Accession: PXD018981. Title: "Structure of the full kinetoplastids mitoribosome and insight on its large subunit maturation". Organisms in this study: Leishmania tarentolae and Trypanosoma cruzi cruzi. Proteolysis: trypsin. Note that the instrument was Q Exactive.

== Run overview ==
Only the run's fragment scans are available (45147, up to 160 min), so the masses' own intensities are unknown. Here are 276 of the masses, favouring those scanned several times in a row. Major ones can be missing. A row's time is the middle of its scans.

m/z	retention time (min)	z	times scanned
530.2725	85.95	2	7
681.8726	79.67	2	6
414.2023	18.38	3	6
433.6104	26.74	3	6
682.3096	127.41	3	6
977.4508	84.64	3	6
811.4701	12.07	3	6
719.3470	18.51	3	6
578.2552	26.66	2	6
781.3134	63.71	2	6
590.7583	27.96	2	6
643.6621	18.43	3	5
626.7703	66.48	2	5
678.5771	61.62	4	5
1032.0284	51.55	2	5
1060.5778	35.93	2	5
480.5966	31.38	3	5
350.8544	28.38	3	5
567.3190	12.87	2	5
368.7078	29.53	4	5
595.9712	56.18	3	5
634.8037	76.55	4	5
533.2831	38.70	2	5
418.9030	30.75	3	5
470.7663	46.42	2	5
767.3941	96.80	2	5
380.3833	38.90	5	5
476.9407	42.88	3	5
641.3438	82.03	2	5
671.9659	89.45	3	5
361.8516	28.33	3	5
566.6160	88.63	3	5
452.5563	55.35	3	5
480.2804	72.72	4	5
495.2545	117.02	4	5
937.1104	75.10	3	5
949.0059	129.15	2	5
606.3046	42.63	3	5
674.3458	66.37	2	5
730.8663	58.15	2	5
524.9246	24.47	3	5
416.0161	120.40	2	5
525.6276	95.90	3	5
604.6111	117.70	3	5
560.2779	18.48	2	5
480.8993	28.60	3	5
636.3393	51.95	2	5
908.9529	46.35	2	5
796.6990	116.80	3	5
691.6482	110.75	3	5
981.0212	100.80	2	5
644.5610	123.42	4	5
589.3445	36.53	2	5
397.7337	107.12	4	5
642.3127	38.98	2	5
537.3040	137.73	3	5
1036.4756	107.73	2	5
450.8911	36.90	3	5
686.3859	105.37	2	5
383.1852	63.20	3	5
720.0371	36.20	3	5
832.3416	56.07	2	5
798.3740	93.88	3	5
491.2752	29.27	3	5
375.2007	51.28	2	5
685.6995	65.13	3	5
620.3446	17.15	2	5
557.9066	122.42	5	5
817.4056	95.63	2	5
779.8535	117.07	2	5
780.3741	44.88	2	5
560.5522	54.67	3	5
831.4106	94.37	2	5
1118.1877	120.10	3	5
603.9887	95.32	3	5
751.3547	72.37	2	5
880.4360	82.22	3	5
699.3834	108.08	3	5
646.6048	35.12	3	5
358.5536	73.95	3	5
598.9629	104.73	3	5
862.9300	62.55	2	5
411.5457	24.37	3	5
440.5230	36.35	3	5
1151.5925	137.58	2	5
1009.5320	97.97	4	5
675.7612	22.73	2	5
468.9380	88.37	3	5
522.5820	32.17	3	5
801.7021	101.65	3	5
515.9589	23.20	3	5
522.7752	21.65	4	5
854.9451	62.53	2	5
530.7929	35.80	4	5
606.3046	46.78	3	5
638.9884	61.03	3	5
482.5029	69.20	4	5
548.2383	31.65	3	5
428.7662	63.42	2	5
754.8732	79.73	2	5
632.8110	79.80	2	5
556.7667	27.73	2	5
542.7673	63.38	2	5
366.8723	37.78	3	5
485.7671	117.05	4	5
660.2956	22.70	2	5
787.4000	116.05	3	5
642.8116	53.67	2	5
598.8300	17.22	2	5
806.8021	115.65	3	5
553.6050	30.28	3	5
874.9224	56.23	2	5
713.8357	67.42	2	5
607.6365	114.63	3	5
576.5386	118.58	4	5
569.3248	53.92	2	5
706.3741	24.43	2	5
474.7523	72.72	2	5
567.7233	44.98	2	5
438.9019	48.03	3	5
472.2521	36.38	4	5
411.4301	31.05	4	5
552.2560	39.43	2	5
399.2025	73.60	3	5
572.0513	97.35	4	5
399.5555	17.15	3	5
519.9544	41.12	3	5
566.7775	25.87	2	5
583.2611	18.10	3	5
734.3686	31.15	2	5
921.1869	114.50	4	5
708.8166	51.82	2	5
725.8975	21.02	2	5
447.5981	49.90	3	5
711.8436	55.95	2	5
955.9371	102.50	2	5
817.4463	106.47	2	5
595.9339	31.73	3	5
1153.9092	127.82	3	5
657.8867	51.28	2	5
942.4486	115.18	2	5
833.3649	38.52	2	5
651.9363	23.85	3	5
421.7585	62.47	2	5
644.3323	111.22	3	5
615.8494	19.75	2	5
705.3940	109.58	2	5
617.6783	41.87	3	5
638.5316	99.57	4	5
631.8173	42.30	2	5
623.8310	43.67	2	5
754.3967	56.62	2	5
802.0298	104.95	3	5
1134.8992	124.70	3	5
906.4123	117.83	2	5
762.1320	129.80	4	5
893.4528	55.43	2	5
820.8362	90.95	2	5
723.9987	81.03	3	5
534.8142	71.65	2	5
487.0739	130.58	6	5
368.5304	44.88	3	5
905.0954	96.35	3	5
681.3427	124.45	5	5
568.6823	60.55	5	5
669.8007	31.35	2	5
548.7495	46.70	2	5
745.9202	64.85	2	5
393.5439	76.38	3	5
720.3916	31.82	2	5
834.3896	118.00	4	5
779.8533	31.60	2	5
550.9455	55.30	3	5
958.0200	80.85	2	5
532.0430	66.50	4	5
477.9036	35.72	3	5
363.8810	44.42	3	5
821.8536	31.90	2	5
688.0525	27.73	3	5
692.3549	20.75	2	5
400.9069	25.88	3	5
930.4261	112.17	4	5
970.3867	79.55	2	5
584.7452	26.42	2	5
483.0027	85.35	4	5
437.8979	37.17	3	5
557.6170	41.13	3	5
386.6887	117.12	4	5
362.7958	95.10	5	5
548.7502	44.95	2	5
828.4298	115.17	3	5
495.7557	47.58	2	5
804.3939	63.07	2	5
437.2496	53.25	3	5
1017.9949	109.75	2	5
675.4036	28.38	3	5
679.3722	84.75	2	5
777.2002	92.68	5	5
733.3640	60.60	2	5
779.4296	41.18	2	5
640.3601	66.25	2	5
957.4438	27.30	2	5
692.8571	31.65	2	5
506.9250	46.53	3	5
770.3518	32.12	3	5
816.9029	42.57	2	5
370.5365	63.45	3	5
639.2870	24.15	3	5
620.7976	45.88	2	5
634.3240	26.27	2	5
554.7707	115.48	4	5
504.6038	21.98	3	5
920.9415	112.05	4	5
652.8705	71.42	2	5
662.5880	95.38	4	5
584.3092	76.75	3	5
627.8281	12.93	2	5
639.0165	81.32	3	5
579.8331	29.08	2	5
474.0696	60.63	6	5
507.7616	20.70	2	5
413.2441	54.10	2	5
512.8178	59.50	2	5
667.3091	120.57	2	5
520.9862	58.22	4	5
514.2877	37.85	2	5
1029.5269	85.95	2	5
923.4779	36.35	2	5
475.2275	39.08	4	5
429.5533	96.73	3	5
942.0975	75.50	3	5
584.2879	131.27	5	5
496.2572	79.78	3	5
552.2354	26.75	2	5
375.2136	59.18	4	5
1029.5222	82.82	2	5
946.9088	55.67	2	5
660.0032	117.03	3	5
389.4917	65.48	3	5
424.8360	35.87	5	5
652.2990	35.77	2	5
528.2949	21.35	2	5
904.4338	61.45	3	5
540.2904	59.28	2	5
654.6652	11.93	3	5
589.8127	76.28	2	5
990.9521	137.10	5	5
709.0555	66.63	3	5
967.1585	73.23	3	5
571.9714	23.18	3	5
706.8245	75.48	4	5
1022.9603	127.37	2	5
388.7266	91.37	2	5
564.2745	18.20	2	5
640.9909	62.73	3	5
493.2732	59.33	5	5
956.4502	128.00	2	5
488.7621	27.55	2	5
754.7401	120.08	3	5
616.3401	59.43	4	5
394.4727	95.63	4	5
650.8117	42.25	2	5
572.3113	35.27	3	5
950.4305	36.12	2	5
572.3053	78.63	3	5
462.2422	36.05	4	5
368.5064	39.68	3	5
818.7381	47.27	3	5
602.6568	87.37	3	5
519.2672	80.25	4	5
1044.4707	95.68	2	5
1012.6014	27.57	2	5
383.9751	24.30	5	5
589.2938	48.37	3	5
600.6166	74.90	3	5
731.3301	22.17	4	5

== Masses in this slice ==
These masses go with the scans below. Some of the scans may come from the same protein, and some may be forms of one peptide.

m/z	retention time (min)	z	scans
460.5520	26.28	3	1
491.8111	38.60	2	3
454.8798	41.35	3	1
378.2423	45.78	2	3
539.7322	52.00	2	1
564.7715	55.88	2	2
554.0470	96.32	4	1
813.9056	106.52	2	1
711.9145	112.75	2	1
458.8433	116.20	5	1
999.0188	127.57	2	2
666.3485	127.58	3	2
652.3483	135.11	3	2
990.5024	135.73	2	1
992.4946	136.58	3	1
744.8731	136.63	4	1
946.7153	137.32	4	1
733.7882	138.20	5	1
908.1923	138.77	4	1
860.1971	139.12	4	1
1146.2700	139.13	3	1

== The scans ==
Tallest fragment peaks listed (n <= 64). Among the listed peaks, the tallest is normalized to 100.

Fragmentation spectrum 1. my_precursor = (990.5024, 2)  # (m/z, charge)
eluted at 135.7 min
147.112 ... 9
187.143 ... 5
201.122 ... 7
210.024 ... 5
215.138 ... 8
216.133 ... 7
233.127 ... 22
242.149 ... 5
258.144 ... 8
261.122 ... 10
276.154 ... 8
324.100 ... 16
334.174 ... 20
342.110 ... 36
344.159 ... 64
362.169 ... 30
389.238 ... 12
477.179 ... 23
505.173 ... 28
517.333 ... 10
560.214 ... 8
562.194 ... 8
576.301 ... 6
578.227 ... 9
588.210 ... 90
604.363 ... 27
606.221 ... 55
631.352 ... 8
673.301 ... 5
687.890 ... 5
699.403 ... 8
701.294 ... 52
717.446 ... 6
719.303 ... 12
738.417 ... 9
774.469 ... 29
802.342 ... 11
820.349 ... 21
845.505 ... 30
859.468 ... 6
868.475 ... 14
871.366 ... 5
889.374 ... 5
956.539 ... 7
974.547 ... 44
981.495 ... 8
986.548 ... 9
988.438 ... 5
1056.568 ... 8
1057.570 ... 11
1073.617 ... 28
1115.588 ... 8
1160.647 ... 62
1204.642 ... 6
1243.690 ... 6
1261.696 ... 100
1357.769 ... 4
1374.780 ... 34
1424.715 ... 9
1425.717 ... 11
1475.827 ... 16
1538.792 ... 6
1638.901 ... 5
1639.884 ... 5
Proposed peptide: C[+39.9949]TPYTLTSVEAGISKLEK
Probability: 75%
Source protein: Enoyl-CoA hydratase/isomerase domain-containing protein (C3747_85g224, A0A2V2WJM7, Trypanosoma cruzi), if the peptide is right
Labelled peaks: y1 at 147.112; y2 at 276.154; y3 at 389.238; y4 at 517.333; y5 at 604.363; y6 at 717.446; y7 at 774.469; y8 at 845.505; y9 at 974.547; y10 at 1073.617; y11 at 1160.647; y12 at 1261.696; y12(2+) at 631.352; y13 at 1374.780; y13(2+) at 687.890; y14 at 1475.827; y14(2+) at 738.417; y15 at 1638.901; y16(2+) at 868.475; b3 at 342.110; b4 at 505.173; b5 at 606.221; b6 at 719.303; b7 at 820.349; y2-H2O at 258.144; y9-H2O at 956.539; y12-H2O at 1243.690; y16-H2O(2+) at 859.468; b3-H2O at 324.100; b5-H2O at 588.210; b6-H2O at 701.294; b7-H2O at 802.342; b8-H2O at 889.374; b9-H2O at 988.438; a4 at 477.179; a5 at 578.227; precursor-H2O(2+) at 981.495; internal TL-CO at 187.143; internal IS at 201.122; internal TL at 215.138; internal SK at 216.133; internal PY-CO at 233.127; internal AGI at 242.149; internal PY at 261.122; internal TPY-H2O at 344.159; internal TPY at 362.169; internal PYTLT at 576.301

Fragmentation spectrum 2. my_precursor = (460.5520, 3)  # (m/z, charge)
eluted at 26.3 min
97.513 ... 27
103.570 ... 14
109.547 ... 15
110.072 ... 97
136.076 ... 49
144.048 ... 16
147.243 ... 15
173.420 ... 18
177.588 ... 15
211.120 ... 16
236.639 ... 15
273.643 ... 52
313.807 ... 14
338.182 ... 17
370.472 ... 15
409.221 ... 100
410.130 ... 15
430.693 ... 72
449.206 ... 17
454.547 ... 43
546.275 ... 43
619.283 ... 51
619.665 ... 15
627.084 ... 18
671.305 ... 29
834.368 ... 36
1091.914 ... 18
Proposed peptide: QRQEEYHAYR
Probability: 90%
Source protein: Enoyl-CoA hydratase/isomerase domain-containing protein (C3747_85g224, A0A2V2WJM7, Trypanosoma cruzi)
Labelled peaks: y2 at 338.182; y3 at 409.221; y4 at 546.275; y4(2+) at 273.643; b5 at 671.305; b6 at 834.368; precursor-H2O(3+) at 454.547; imm H at 110.072; imm Y at 136.076

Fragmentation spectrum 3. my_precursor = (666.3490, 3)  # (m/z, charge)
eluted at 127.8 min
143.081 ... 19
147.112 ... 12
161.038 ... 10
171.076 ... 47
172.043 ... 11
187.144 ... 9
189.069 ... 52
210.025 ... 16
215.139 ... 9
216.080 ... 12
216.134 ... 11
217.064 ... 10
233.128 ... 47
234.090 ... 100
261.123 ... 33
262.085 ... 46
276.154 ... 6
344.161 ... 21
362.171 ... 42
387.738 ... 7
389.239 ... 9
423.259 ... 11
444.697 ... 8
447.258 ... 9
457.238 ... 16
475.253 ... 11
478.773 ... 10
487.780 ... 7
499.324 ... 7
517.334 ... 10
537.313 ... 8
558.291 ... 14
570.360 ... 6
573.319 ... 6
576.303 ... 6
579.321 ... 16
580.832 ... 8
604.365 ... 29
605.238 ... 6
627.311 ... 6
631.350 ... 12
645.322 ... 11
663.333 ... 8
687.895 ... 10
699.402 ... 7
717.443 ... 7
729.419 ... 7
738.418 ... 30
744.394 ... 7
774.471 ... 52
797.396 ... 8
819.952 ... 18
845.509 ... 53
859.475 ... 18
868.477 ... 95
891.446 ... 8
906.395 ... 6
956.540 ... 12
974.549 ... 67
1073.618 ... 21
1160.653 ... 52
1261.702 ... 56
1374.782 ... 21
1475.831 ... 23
Proposed peptide: C[+57.0215]TPYTLTSVEAGISKLEK
Probability: 99%
Source protein: Enoyl-CoA hydratase/isomerase domain-containing protein (C3747_85g224, A0A2V2WJM7, Trypanosoma cruzi)
Labelled peaks: y1 at 147.112; y2 at 276.154; y3 at 389.239; y4 at 517.334; y5 at 604.365; y6 at 717.443; y7 at 774.471; y7(2+) at 387.738; y8 at 845.509; y8(2+) at 423.259; y9 at 974.549; y9(2+) at 487.780; y10 at 1073.618; y10(2+) at 537.313; y11 at 1160.653; y11(2+) at 580.832; y12 at 1261.702; y12(2+) at 631.350; y13 at 1374.782; y13(2+) at 687.895; y14 at 1475.831; y14(2+) at 738.418; y15(2+) at 819.952; y16(2+) at 868.477; y16(3+) at 579.321; b2 at 262.085; y4-H2O at 499.324; y9-H2O at 956.540; y9-H2O(2+) at 478.773; y14-H2O(2+) at 729.419; y16-H2O(2+) at 859.475; b5-H2O at 605.238; b8-H2O at 906.395; a2 at 234.090; internal TL-CO at 187.144; internal TL at 215.139; internal SK at 216.134; internal PY-CO at 233.128; internal PY at 261.123; internal TPY-H2O at 344.161; internal TPY at 362.171; internal PYTL at 475.253; internal PYTLT at 576.303; internal PYTLTS at 663.333

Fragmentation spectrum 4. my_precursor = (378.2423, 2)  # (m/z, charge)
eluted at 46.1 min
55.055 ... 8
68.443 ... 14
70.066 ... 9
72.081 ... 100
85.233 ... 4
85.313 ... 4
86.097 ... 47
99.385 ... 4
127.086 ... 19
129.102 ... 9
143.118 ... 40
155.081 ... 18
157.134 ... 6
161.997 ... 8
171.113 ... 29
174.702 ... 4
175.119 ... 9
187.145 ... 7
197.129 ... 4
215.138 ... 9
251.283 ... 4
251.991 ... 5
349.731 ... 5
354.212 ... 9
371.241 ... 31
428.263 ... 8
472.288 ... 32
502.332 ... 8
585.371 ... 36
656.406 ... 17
Proposed peptide: VAITPVR
Probability: 90%
Source protein: Enoyl-CoA hydratase/isomerase domain-containing protein (C3747_85g224, A0A2V2WJM7, Trypanosoma cruzi)
Labelled peaks: y1 at 175.119; y3 at 371.241; y4 at 472.288; y5 at 585.371; y6 at 656.406; b2 at 171.113; y3-NH3 at 354.212; a2 at 143.118; internal IT-CO at 187.145; internal PV at 197.129; internal IT at 215.138; imm P at 70.066; imm V at 72.081; imm L/I at 86.097

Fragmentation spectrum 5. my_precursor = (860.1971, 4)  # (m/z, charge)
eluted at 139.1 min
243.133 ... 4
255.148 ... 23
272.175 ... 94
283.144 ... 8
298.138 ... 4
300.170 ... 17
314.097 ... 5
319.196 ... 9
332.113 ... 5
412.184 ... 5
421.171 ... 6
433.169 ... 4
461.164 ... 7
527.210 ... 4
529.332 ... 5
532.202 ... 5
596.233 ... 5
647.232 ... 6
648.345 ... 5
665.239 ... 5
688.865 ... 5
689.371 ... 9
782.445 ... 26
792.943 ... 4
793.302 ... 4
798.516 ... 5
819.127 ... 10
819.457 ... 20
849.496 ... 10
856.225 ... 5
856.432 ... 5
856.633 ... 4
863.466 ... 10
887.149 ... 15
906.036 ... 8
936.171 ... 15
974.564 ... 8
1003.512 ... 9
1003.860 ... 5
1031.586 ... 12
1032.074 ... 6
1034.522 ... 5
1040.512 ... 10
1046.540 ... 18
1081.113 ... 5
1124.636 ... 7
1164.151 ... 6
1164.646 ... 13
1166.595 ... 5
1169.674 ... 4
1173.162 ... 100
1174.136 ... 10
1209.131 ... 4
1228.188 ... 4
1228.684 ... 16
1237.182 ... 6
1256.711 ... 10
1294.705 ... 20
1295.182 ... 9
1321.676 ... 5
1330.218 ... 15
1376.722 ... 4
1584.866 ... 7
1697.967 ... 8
Proposed peptide: WIEDSFADQPSVNHIINTLSEIERLPITAK as its M+1 isotope
Probability: 99%
Source protein: Enoyl-CoA hydratase/isomerase domain-containing protein (C3747_85g224, A0A2V2WJM7, Trypanosoma cruzi)
Labelled peaks: y3 at 319.196; y5 at 529.332; y7 at 798.516; y10 at 1169.674; y11 at 1256.711; y14 at 1584.866; y14(2+) at 792.943; y15 at 1697.967; y15(2+) at 849.496; y16(2+) at 906.036; y17(2+) at 974.564; y18(2+) at 1031.586; y19(2+) at 1081.113; y20(2+) at 1124.636; y21(2+) at 1173.162; y21(3+) at 782.445; y22(2+) at 1237.182; y23(2+) at 1294.705; y23(3+) at 863.466; y24(2+) at 1330.218; y24(3+) at 887.149; y25(3+) at 936.171; y27(3+) at 1003.512; y28(3+) at 1046.540; b2 at 300.170; y21-H2O(2+) at 1164.151; y21-NH3(2+) at 1164.646; y22-H2O(2+) at 1228.188; y22-NH3(2+) at 1228.684; a2 at 272.175; internal IE at 243.133; internal ADQP at 412.184; internal DSFA at 421.171; internal PSVNHI at 648.345

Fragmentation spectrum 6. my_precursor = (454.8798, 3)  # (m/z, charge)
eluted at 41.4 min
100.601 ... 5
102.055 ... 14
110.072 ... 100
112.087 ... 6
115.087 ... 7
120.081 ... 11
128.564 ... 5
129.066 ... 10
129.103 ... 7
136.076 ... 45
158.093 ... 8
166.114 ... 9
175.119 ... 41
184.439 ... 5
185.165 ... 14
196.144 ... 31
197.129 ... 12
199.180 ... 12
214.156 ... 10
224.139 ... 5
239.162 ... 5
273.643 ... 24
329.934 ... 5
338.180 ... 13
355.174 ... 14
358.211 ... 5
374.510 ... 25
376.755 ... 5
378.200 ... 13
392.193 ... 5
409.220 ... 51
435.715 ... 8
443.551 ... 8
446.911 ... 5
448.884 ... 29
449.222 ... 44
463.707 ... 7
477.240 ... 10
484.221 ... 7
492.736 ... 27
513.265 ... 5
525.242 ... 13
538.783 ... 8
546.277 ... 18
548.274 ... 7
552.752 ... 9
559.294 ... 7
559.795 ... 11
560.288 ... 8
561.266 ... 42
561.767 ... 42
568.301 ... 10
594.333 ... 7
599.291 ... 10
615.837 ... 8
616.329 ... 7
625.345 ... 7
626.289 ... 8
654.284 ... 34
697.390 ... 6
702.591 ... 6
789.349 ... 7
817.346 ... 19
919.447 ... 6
Compared with scan 2, this peptide measures about 17.02 Da lighter. Recurring here: that scan's y2, y3, y4 and y4(2+). Moved by the same mass: scan 2's b5 to 654.284, b6 to 817.346.
Proposed peptide: [-17.0265]-QRQEEYHAYR
Probability: 99%
Source protein: Enoyl-CoA hydratase/isomerase domain-containing protein (C3747_85g224, A0A2V2WJM7, Trypanosoma cruzi)
Labelled peaks: y1 at 175.119; y2 at 338.180; y3 at 409.220; y4 at 546.277; y4(2+) at 273.643; y5(2+) at 355.174; y7(2+) at 484.221; y9(2+) at 626.289; b4 at 525.242; b5 at 654.284; b6 at 817.346; y1-NH3 at 158.093; y3-NH3 at 392.193; a6 at 789.349; imm E at 102.055; imm H at 110.072; imm R-NH3 at 112.087; imm Y at 136.076

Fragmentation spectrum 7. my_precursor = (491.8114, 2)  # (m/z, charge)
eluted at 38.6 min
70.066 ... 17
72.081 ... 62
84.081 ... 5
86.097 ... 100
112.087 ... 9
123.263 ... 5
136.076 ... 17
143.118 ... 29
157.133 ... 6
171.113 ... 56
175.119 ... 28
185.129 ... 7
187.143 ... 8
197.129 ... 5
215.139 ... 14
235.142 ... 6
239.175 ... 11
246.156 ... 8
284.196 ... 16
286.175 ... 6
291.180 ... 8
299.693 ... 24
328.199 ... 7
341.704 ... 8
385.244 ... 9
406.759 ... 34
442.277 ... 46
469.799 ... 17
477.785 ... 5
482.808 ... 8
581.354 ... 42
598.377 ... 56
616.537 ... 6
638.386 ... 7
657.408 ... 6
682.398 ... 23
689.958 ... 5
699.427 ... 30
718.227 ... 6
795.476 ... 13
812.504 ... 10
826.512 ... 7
Against scan 4, the neutral mass is about 227.14 Da heavier. Recurring here: scan 4's b2 and y1. Moved by the same mass: that scan's y3 to 598.377 (y5 here), y4 to 699.427 (y6 here), y5 to 812.504 (y7 here).
Proposed peptide: VAITPVRAR
Probability: 99%
Source protein: Enoyl-CoA hydratase/isomerase domain-containing protein (C3747_85g224, A0A2V2WJM7, Trypanosoma cruzi)
Labelled peaks: y1 at 175.119; y2 at 246.156; y5 at 598.377; y5(2+) at 299.693; y6 at 699.427; y7 at 812.504; y7(2+) at 406.759; y8(2+) at 442.277; b2 at 171.113; b3 at 284.196; b4 at 385.244; y5-NH3 at 581.354; y5-NH3(2+) at 291.180; y6-NH3 at 682.398; y6-NH3(2+) at 341.704; y7-NH3 at 795.476; a2 at 143.118; precursor-H2O(2+) at 482.808; internal AI-CO at 157.133; internal AI at 185.129; internal IT-CO at 187.143; internal PV at 197.129; internal IT at 215.139; internal AIT at 286.175; imm P at 70.066; imm V at 72.081; imm L/I at 86.097; imm R-NH3 at 112.087

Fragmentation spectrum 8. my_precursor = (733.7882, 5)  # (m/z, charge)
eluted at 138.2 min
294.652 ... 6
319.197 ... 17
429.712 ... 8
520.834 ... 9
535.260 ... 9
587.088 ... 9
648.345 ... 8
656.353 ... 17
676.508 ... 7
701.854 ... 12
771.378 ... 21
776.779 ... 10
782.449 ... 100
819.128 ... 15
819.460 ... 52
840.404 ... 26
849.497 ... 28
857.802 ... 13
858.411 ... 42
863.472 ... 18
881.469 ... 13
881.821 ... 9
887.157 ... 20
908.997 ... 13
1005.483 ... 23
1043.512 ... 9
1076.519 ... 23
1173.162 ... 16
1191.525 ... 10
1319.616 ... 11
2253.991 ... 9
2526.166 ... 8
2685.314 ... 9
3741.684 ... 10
Proposed peptide: ARWIEDSFADQPSVNHIINTLSEIERLPITAK as its M+1 isotope
Probability: 90%
Source protein: Enoyl-CoA hydratase/isomerase domain-containing protein (C3747_85g224, A0A2V2WJM7, Trypanosoma cruzi)
Labelled peaks: y3 at 319.197; y9(2+) at 520.834; y15(2+) at 849.497; y21(2+) at 1173.162; y21(3+) at 782.449; y23(3+) at 863.472; y24(3+) at 887.157; b5 at 656.353; b6 at 771.378; b7 at 858.411; b7(2+) at 429.712; b8 at 1005.483; b9 at 1076.519; b10 at 1191.525; b11 at 1319.616; b7-H2O at 840.404; internal PSVNH at 535.260; internal PSVNHI at 648.345

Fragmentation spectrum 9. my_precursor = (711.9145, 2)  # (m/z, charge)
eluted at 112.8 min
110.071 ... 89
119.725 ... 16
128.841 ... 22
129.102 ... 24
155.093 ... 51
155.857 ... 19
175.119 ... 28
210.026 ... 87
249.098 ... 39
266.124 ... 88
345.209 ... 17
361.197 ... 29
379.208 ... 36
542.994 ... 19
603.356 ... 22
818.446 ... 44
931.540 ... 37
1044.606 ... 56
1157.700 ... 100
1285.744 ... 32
Proposed peptide: HQLLLQSPFALR
Probability: 99%
Source protein: Enoyl-CoA hydratase/isomerase domain-containing protein (C3747_85g224, A0A2V2WJM7, Trypanosoma cruzi)
Labelled peaks: y1 at 175.119; y5 at 603.356; y7 at 818.446; y8 at 931.540; y9 at 1044.606; y10 at 1157.700; y11 at 1285.744; b2 at 266.124; b3 at 379.208; b2-NH3 at 249.098; b3-H2O at 361.197; imm H at 110.071

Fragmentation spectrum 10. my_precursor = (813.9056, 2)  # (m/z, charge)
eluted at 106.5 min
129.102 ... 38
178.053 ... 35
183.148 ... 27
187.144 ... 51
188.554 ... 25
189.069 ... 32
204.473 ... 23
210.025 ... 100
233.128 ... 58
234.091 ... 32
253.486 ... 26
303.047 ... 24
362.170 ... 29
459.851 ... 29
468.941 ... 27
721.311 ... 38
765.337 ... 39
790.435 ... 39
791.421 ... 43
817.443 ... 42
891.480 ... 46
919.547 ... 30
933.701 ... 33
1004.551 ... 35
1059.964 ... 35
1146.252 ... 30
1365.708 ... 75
Against scan 3, this peptide measures about 370.23 Da lighter. Shifted by that mass: that scan's y11 to 790.435 (y8 here), y12 to 891.480 (y9 here), y13 to 1004.551 (y10 here).
Proposed peptide: C[+57.0215]TPYTLTSVEAGISK
Probability: 90%
Source protein: Enoyl-CoA hydratase/isomerase domain-containing protein (C3747_85g224, A0A2V2WJM7, Trypanosoma cruzi)
Labelled peaks: y8 at 790.435; y9 at 891.480; y10 at 1004.551; y13 at 1365.708; y1-H2O at 129.102; a2 at 234.091; internal TPY at 362.170

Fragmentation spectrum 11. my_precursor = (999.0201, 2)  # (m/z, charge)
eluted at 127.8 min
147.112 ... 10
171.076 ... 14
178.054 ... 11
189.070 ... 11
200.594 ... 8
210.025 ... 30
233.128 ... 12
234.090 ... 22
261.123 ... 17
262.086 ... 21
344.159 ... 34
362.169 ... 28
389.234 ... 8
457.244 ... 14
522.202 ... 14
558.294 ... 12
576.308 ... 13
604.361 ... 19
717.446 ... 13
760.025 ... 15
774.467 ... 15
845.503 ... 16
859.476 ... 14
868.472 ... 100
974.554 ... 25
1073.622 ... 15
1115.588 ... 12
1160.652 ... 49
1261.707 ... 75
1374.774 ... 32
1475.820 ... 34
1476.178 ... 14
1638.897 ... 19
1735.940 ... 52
Same neutral mass as scan 3, in a different charge state and at about the same time. The peaks in common include that scan's y8, y9, y10, y11, y12, y13, y14 and y16(2+).
Proposed peptide: C[+57.0215]TPYTLTSVEAGISKLEK
Probability: 98%
Source protein: Enoyl-CoA hydratase/isomerase domain-containing protein (C3747_85g224, A0A2V2WJM7, Trypanosoma cruzi)
Labelled peaks: y1 at 147.112; y3 at 389.234; y5 at 604.361; y6 at 717.446; y7 at 774.467; y8 at 845.503; y9 at 974.554; y10 at 1073.622; y11 at 1160.652; y12 at 1261.707; y13 at 1374.774; y14 at 1475.820; y15 at 1638.897; y16 at 1735.940; y16(2+) at 868.472; b2 at 262.086; b4 at 522.202; y16-H2O(2+) at 859.476; a2 at 234.090; internal PY-CO at 233.128; internal PY at 261.123; internal TPY-H2O at 344.159; internal TPY at 362.169

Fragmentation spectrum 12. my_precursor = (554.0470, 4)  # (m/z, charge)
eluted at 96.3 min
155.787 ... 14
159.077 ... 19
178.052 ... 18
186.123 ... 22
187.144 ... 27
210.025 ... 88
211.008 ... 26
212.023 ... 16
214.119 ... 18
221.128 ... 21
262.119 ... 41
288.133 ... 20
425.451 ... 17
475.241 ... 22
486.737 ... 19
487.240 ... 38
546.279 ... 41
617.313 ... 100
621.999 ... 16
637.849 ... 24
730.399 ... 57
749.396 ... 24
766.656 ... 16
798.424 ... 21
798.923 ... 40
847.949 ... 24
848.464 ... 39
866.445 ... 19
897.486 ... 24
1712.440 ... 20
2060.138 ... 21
Proposed peptide: GTFNVVVHRDTEKLAAWNR
Probability: 90%
Source protein: Enoyl-CoA hydratase/isomerase domain-containing protein (C3747_85g224, A0A2V2WJM7, Trypanosoma cruzi)
Labelled peaks: y3 at 475.241; y4 at 546.279; y5 at 617.313; y6 at 730.399; y13(2+) at 798.424; y14(2+) at 847.949; y15(2+) at 897.486; b2 at 159.077; b14(2+) at 798.923; b3-H2O at 288.133; internal NV-CO at 186.123; internal NV at 214.119; internal FN at 262.119

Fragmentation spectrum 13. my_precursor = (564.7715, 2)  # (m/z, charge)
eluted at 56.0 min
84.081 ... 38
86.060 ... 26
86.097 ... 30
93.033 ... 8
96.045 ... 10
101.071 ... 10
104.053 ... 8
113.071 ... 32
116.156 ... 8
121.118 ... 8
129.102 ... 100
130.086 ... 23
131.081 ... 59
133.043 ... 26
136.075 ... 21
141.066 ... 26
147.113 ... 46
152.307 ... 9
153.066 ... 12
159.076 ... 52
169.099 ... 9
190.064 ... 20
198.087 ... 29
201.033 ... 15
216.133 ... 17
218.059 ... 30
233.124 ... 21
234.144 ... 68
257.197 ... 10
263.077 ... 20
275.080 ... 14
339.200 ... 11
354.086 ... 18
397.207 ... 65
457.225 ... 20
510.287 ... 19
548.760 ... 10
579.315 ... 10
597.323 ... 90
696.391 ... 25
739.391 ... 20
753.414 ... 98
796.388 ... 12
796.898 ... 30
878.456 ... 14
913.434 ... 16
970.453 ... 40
Proposed peptide: GTGC[+57.0215]GVSLYSK
Probability: 99%
Source protein: Enoyl-CoA hydratase/isomerase domain-containing protein (C3747_85g224, A0A2V2WJM7, Trypanosoma cruzi)
Labelled peaks: y1 at 147.113; y2 at 234.144; y3 at 397.207; y4 at 510.287; y5 at 597.323; y6 at 696.391; y7 at 753.414; y8 at 913.434; y8(2+) at 457.225; b2 at 159.076; y1-H2O at 129.102; y1-NH3 at 130.086; y2-H2O at 216.133; y5-H2O at 579.315; b2-H2O at 141.066; b3-H2O at 198.087; a2 at 131.081; internal GC[+57.0215]-CO at 190.064; internal GC[+57.0215] at 218.059; internal GC[+57.0215]G at 275.080; imm K-NH3 at 84.081; imm L/I at 86.097; imm C(cam) at 133.043; imm Y at 136.075

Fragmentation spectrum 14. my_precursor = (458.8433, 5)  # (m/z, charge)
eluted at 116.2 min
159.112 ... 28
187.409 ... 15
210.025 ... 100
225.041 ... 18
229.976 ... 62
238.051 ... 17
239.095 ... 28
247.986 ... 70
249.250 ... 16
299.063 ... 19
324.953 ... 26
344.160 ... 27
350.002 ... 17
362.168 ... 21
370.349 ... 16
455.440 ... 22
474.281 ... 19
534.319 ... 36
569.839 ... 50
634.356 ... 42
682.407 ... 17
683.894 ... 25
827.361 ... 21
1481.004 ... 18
Compared with scan 3, the neutral mass is about 293.15 Da heavier. Shifted by that mass, divided by the ion's charge: that scan's y3 to 682.407 (y5 here), y7(2+) to 534.319 (y9(2+) here), y8(2+) to 569.839 (y10(2+) here), y9(2+) to 634.356 (y11(2+) here), y10(2+) to 683.894 (y12(2+) here).
Proposed peptide: C[+57.0215]TPYTLTSVEAGISKLEKHR
Probability: 90%
Source protein: Enoyl-CoA hydratase/isomerase domain-containing protein (C3747_85g224, A0A2V2WJM7, Trypanosoma cruzi)
Labelled peaks: y5 at 682.407; y9(2+) at 534.319; y10(2+) at 569.839; y11(2+) at 634.356; y12(2+) at 683.894; precursor-NH3(5+) at 455.440

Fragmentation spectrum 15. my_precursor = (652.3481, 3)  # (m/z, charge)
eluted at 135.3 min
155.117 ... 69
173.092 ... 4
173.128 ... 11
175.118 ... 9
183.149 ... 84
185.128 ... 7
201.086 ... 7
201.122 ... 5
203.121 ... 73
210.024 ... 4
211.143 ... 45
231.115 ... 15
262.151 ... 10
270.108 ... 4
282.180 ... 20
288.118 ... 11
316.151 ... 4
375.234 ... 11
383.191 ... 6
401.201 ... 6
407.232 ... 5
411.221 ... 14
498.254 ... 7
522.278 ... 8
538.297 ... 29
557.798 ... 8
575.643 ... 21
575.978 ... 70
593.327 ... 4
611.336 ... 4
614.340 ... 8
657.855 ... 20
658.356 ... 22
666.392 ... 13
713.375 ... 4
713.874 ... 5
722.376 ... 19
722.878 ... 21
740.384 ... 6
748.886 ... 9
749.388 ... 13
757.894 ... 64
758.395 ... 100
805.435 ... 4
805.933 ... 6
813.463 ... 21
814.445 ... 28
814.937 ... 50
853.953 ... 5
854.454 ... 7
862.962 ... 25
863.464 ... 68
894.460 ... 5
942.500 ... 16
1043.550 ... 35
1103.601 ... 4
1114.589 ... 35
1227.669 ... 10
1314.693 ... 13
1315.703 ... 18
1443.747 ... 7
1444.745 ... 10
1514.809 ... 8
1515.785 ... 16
Proposed peptide: VMPLAESLATEFKYISR
Probability: 99%
Source protein: Enoyl-CoA hydratase/isomerase domain-containing protein (C3747_85g224, A0A2V2WJM7, Trypanosoma cruzi)
Labelled peaks: y1 at 175.118; y2 at 262.151; y3 at 375.234; y4 at 538.297; y5 at 666.392; y6 at 813.463; y6(2+) at 407.232; y7 at 942.500; y8 at 1043.550; y8(2+) at 522.278; y9 at 1114.589; y9(2+) at 557.798; y10 at 1227.669; y10(2+) at 614.340; y11 at 1314.693; y11(2+) at 657.855; y12 at 1443.747; y12(2+) at 722.376; y13(2+) at 757.894; y15(2+) at 862.962; y15(3+) at 575.643; b2 at 231.115; y12-H2O(2+) at 713.375; y13-H2O(2+) at 748.886; y13-NH3(2+) at 749.388; y14-H2O(2+) at 805.435; y15-H2O(2+) at 853.953; y15-NH3(2+) at 854.454; a2 at 203.121; internal AT at 173.092; internal SL-CO at 173.128; internal PL-CO at 183.149; internal LA at 185.128; internal AE at 201.086; internal SL at 201.122; internal PL at 211.143; internal AES-H2O at 270.108; internal PLA at 282.180; internal AES at 288.118; internal LAES at 401.201; internal PLAE at 411.221; internal PLAES at 498.254; internal PLAESL at 611.336; y11(2+) 13C at 658.356; y12-H2O(2+) 13C at 713.874; y12(2+) 13C at 722.878; y13(2+) 13C at 758.395; y14-H2O(2+) 13C at 805.933; y11 13C at 1315.703; y12 13C at 1444.745

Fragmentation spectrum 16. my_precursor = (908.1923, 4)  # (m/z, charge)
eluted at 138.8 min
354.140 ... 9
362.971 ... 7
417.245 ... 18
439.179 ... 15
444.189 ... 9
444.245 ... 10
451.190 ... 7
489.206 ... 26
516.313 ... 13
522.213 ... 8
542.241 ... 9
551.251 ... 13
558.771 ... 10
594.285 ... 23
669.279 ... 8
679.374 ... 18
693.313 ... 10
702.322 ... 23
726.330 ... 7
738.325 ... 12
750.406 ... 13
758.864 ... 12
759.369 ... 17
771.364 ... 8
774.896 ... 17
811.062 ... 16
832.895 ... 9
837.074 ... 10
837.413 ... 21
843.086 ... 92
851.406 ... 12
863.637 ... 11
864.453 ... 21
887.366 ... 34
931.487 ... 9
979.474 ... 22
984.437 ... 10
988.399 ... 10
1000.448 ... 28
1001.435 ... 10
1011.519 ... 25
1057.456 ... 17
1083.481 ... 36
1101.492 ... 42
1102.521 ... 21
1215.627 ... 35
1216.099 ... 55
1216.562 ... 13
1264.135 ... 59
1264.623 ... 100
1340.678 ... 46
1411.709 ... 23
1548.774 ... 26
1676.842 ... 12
Proposed peptide: YTHSPWDITPPEDEVALQHASEIFNAYVLER as its M+2 isotope
Probability: 85%
Source protein: Enoyl-CoA hydratase/isomerase domain-containing protein (C3747_85g224, A0A2V2WJM7, Trypanosoma cruzi)
Labelled peaks: y3 at 417.245; y4 at 516.313; y5 at 679.374; y6 at 750.406; y7 at 864.453; y8 at 1011.519; y11 at 1340.678; y12 at 1411.709; y13 at 1548.774; y13(2+) at 774.896; y14 at 1676.842; y22(2+) at 1264.135; y22(3+) at 843.086; b4 at 489.206; b7 at 887.366; b7(2+) at 444.189; b8 at 1000.448; b9 at 1101.492; b9(2+) at 551.251; b9-H2O at 1083.481; b9-H2O(2+) at 542.241; internal PPED at 439.179

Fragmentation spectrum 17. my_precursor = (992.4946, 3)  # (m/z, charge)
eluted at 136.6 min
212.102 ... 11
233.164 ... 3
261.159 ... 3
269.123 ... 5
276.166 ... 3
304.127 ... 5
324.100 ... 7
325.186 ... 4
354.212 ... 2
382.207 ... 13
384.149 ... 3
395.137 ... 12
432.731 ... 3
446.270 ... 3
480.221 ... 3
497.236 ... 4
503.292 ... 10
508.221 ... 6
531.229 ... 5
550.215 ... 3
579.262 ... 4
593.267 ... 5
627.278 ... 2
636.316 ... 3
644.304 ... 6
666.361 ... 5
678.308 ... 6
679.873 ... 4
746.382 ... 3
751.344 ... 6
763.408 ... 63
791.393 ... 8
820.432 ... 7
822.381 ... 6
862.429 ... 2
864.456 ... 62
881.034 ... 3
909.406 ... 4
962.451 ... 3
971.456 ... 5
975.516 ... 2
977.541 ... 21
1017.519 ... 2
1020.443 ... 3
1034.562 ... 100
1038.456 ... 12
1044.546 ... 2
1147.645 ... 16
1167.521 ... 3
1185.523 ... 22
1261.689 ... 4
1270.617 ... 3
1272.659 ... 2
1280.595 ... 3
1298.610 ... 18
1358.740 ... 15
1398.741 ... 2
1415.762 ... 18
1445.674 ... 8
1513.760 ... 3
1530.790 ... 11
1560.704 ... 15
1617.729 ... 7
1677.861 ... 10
Proposed peptide: YC[+57.0215]ALKDASEFIFDGPNLGITPYGGLTR
Probability: 99%
Source protein: Enoyl-CoA hydratase/isomerase domain-containing protein (C3747_85g224, A0A2V2WJM7, Trypanosoma cruzi)
Labelled peaks: y2 at 276.166; y4 at 446.270; y5 at 503.292; y6 at 666.361; y7 at 763.408; y7(2+) at 382.207; y8 at 864.456; y8(2+) at 432.731; y9 at 977.541; y10 at 1034.562; y11 at 1147.645; y12 at 1261.689; y13 at 1358.740; y13(2+) at 679.873; y14 at 1415.762; y15 at 1530.790; y16 at 1677.861; b2 at 324.100; b3 at 395.137; b4 at 508.221; b5 at 636.316; b6 at 751.344; b7 at 822.381; b8 at 909.406; b9 at 1038.456; b10 at 1185.523; b10(2+) at 593.267; b11 at 1298.610; b12 at 1445.674; b13 at 1560.704; b14 at 1617.729; b17(2+) at 971.456; y7-NH3 at 746.382; y14-NH3 at 1398.741; y15-NH3 at 1513.760; b9-H2O at 1020.443; b10-H2O at 1167.521; b11-H2O at 1280.595; b17-H2O(2+) at 962.451; a11 at 1270.617; internal PN at 212.102; internal FI-CO at 233.164; internal FI at 261.159; internal GPN at 269.123; internal PNL at 325.186; internal DGPN at 384.149

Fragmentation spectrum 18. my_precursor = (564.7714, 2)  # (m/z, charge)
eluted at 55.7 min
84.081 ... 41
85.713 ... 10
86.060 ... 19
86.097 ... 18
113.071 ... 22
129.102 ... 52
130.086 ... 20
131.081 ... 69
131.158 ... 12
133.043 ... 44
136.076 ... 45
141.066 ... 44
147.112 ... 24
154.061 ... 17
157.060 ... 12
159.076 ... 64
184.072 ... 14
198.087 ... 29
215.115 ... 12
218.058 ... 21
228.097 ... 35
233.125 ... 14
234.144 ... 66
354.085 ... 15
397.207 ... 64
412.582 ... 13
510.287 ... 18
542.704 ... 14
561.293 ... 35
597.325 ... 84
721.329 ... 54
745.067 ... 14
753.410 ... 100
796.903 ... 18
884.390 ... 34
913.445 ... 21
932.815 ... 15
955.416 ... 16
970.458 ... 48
The same precursor as scan 13 and at about the same time. Recurring here: that scan's b2, y1, y2, y3, y4, y5, y7 and y8.
Proposed peptide: GTGC[+57.0215]GVSLYSK
Probability: 99%
Source protein: Enoyl-CoA hydratase/isomerase domain-containing protein (C3747_85g224, A0A2V2WJM7, Trypanosoma cruzi)
Labelled peaks: y1 at 147.112; y2 at 234.144; y3 at 397.207; y4 at 510.287; y5 at 597.325; y7 at 753.410; y8 at 913.445; y9 at 970.458; b2 at 159.076; y1-H2O at 129.102; y1-NH3 at 130.086; b2-H2O at 141.066; b3-H2O at 198.087; a2 at 131.081; internal GC[+57.0215] at 218.058; imm K-NH3 at 84.081; imm L/I at 86.097; imm C(cam) at 133.043; imm Y at 136.076

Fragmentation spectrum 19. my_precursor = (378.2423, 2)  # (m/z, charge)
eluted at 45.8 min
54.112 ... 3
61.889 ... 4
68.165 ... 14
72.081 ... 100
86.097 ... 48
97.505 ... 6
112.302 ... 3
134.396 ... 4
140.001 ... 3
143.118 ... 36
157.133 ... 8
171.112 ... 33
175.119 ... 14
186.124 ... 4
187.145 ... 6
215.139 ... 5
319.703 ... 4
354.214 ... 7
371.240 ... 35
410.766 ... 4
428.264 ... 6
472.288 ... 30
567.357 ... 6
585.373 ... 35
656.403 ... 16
Same precursor as scan 4 and at about the same time. Recurring here: scan 4's b2, y1, y3, y4, y5 and y6.
Proposed peptide: VAITPVR
Probability: 90%
Source protein: Enoyl-CoA hydratase/isomerase domain-containing protein (C3747_85g224, A0A2V2WJM7, Trypanosoma cruzi)
Labelled peaks: y1 at 175.119; y3 at 371.240; y4 at 472.288; y5 at 585.373; y6 at 656.403; b2 at 171.112; y3-NH3 at 354.214; y5-H2O at 567.357; y6-H2O(2+) at 319.703; a2 at 143.118; internal IT-CO at 187.145; internal IT at 215.139; imm V at 72.081; imm L/I at 86.097

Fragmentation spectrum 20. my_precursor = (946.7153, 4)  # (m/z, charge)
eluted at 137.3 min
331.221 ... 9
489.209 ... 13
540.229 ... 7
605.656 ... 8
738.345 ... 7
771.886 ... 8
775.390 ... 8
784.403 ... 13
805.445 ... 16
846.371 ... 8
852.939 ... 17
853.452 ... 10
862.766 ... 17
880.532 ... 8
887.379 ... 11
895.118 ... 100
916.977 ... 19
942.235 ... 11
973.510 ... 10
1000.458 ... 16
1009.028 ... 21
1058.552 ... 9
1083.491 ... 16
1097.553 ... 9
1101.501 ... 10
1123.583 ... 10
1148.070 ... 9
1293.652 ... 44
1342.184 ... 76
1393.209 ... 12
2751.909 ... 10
Proposed peptide: YTHSPWDITPPEDEVALQHASEIFNAYVLERR
Probability: 90%
Source protein: Enoyl-CoA hydratase/isomerase domain-containing protein (C3747_85g224, A0A2V2WJM7, Trypanosoma cruzi)
Labelled peaks: y2 at 331.221; y13(2+) at 784.403; y14(2+) at 852.939; y15(2+) at 916.977; y16(2+) at 973.510; y17(2+) at 1009.028; y18(2+) at 1058.552; y22(2+) at 1293.652; y22(3+) at 862.766; y23(2+) at 1342.184; y23(3+) at 895.118; b4 at 489.209; b7 at 887.379; b8 at 1000.458; b9 at 1101.501; b9-H2O at 1083.491

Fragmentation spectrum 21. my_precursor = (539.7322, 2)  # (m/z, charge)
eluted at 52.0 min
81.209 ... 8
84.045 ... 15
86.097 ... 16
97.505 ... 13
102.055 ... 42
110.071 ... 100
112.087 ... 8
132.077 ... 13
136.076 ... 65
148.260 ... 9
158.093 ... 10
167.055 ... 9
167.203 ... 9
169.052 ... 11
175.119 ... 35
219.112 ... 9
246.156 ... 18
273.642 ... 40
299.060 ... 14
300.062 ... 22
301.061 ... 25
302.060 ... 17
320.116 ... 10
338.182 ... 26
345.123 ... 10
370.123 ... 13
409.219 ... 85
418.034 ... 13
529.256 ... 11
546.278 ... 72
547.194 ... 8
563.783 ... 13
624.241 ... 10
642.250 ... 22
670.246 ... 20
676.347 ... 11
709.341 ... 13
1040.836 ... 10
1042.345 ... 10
Against scan 6, this peptide measures about 284.17 Da lighter. Recurring here: scan 6's y1, y2, y3, y4 and y4(2+). Moved by the same mass: that scan's b5 to 370.123 (b3 here).
Proposed peptide: [-17.0265]-QEEYHAYR
Probability: 99%
Source protein: Enoyl-CoA hydratase/isomerase domain-containing protein (C3747_85g224, A0A2V2WJM7, Trypanosoma cruzi)
Labelled peaks: y1 at 175.119; y2 at 338.182; y3 at 409.219; y4 at 546.278; y4(2+) at 273.642; y5 at 709.341; b3 at 370.123; b5 at 670.246; y1-NH3 at 158.093; y4-NH3 at 529.256; a1 at 84.045; a5 at 642.250; imm E at 102.055; imm H at 110.071; imm R-NH3 at 112.087; imm Y at 136.076

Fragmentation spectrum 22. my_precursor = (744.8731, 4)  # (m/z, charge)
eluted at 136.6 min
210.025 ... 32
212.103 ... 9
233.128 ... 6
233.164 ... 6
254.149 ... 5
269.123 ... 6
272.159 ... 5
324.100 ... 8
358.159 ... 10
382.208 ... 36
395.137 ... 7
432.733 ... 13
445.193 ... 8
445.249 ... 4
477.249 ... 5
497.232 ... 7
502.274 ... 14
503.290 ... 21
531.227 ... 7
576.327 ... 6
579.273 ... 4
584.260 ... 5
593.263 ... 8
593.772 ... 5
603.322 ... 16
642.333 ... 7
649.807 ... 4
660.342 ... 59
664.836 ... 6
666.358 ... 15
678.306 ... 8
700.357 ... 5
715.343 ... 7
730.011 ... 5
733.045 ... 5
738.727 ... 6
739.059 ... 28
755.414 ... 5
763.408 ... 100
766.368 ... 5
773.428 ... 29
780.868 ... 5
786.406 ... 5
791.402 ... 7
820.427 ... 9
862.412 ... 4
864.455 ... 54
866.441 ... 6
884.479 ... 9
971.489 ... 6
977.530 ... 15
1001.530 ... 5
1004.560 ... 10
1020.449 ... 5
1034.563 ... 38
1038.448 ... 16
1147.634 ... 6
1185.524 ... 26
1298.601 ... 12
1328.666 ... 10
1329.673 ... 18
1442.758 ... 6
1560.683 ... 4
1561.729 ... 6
Proposed peptide: YC[+57.0215]ALKDASEFIFDGPNLGITPYGGLTR as its M+1 isotope
Probability: 98%
Source protein: Enoyl-CoA hydratase/isomerase domain-containing protein (C3747_85g224, A0A2V2WJM7, Trypanosoma cruzi)
Labelled peaks: y5 at 503.290; y6 at 666.358; y7 at 763.408; y7(2+) at 382.208; y8 at 864.455; y8(2+) at 432.733; y9 at 977.530; y10 at 1034.563; y11 at 1147.634; b2 at 324.100; b3 at 395.137; b9 at 1038.448; b10 at 1185.524; b10(2+) at 593.263; b11 at 1298.601; b11(2+) at 649.807; b13 at 1560.683; b13(2+) at 780.868; b9-H2O at 1020.449; b10-H2O(2+) at 584.260; internal PN at 212.103; internal GIT-H2O at 254.149; internal GPN at 269.123; internal GIT at 272.159

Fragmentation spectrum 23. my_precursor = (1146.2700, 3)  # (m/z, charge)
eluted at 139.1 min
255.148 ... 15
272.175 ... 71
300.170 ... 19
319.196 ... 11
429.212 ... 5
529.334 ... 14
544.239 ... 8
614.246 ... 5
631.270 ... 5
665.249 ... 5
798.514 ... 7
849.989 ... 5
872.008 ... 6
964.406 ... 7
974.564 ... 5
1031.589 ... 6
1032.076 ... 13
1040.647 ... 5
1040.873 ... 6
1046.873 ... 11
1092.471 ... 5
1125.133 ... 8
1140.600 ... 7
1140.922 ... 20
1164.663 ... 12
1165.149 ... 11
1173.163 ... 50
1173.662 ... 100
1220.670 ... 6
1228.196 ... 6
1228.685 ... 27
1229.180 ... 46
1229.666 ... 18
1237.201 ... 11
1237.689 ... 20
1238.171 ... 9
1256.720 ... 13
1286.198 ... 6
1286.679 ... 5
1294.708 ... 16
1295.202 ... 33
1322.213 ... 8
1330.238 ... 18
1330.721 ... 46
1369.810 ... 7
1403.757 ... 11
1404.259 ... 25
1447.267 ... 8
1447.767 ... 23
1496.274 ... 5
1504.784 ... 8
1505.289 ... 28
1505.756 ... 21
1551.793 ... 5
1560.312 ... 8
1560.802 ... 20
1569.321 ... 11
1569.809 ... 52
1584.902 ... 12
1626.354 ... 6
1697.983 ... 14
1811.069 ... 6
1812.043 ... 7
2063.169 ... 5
Proposed peptide: WIEDSFADQPSVNHIINTLSEIERLPITAK
Probability: 90%
Source protein: Enoyl-CoA hydratase/isomerase domain-containing protein (C3747_85g224, A0A2V2WJM7, Trypanosoma cruzi)
Labelled peaks: y3 at 319.196; y5 at 529.334; y7 at 798.514; y9 at 1040.647; y11 at 1256.720; y12 at 1369.810; y14 at 1584.902; y15 at 1697.983; y16 at 1811.069; y17(2+) at 974.564; y18(2+) at 1031.589; y21(2+) at 1173.163; y22(2+) at 1237.201; y23(2+) at 1294.708; y24(2+) at 1330.238; y25(2+) at 1403.757; y26(2+) at 1447.267; y27(2+) at 1504.784; y28(2+) at 1569.321; b2 at 300.170; b3 at 429.212; b4 at 544.239; b5 at 631.270; b8 at 964.406; b9 at 1092.471; y21-NH3(2+) at 1164.663; y22-H2O(2+) at 1228.196; y22-NH3(2+) at 1228.685; y23-NH3(2+) at 1286.198; y27-NH3(2+) at 1496.274; y28-H2O(2+) at 1560.312; y28-NH3(2+) at 1560.802; a2 at 272.175; precursor-NH3(3+) at 1140.600; y21(2+) 13C at 1173.662; y22-NH3(2+) 13C at 1229.180; y23(2+) 13C at 1295.202; y25(2+) 13C at 1404.259; y26(2+) 13C at 1447.767

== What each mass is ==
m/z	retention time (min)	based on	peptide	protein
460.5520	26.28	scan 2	QRQEEYHAYR	Enoyl-CoA hydratase/isomerase domain-containing protein (A0A2V2WJM7)
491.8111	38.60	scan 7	VAITPVRAR	Enoyl-CoA hydratase/isomerase domain-containing protein (A0A2V2WJM7)
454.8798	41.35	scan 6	[-17.0265]-QRQEEYHAYR	Enoyl-CoA hydratase/isomerase domain-containing protein (A0A2V2WJM7)
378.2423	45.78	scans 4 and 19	VAITPVR	Enoyl-CoA hydratase/isomerase domain-containing protein (A0A2V2WJM7)
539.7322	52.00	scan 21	[-17.0265]-QEEYHAYR	Enoyl-CoA hydratase/isomerase domain-containing protein (A0A2V2WJM7)
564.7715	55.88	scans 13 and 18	GTGC[+57.0215]GVSLYSK	Enoyl-CoA hydratase/isomerase domain-containing protein (A0A2V2WJM7)
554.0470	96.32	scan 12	GTFNVVVHRDTEKLAAWNR	Enoyl-CoA hydratase/isomerase domain-containing protein (A0A2V2WJM7)
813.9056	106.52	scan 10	C[+57.0215]TPYTLTSVEAGISK	Enoyl-CoA hydratase/isomerase domain-containing protein (A0A2V2WJM7)
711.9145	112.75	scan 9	HQLLLQSPFALR	Enoyl-CoA hydratase/isomerase domain-containing protein (A0A2V2WJM7)
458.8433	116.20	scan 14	C[+57.0215]TPYTLTSVEAGISKLEKHR	Enoyl-CoA hydratase/isomerase domain-containing protein (A0A2V2WJM7)
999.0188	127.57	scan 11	C[+57.0215]TPYTLTSVEAGISKLEK	Enoyl-CoA hydratase/isomerase domain-containing protein (A0A2V2WJM7)
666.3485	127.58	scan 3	C[+57.0215]TPYTLTSVEAGISKLEK	Enoyl-CoA hydratase/isomerase domain-containing protein (A0A2V2WJM7)
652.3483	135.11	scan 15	VMPLAESLATEFKYISR	Enoyl-CoA hydratase/isomerase domain-containing protein (A0A2V2WJM7)
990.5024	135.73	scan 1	C[+39.9949]TPYTLTSVEAGISKLEK (uncertain)	Enoyl-CoA hydratase/isomerase domain-containing protein (A0A2V2WJM7), if the peptide is right
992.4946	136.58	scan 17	YC[+57.0215]ALKDASEFIFDGPNLGITPYGGLTR	Enoyl-CoA hydratase/isomerase domain-containing protein (A0A2V2WJM7)
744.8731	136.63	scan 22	YC[+57.0215]ALKDASEFIFDGPNLGITPYGGLTR as its M+1 isotope	Enoyl-CoA hydratase/isomerase domain-containing protein (A0A2V2WJM7)
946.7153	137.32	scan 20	YTHSPWDITPPEDEVALQHASEIFNAYVLERR	Enoyl-CoA hydratase/isomerase domain-containing protein (A0A2V2WJM7)
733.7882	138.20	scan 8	ARWIEDSFADQPSVNHIINTLSEIERLPITAK as its M+1 isotope	Enoyl-CoA hydratase/isomerase domain-containing protein (A0A2V2WJM7)
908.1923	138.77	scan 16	YTHSPWDITPPEDEVALQHASEIFNAYVLER as its M+2 isotope	Enoyl-CoA hydratase/isomerase domain-containing protein (A0A2V2WJM7)
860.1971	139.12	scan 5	WIEDSFADQPSVNHIINTLSEIERLPITAK as its M+1 isotope	Enoyl-CoA hydratase/isomerase domain-containing protein (A0A2V2WJM7)
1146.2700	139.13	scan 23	WIEDSFADQPSVNHIINTLSEIERLPITAK	Enoyl-CoA hydratase/isomerase domain-containing protein (A0A2V2WJM7)

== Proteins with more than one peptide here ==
- Scans 2, 3, 4, 5, 6, 7, 8, 9, 10, 11, 12, 13, 14, 15, 16, 17, 18, 19, 20, 21, 22 and 23: 16 peptides of Enoyl-CoA hydratase/isomerase domain-containing protein (C3747_85g224, A0A2V2WJM7, Trypanosoma cruzi). These scans cover residues 393-430, 519-557, 566-585, 588-648, 783-794 and 812-828 of its 1181 residues. Scan 1 may belong here too.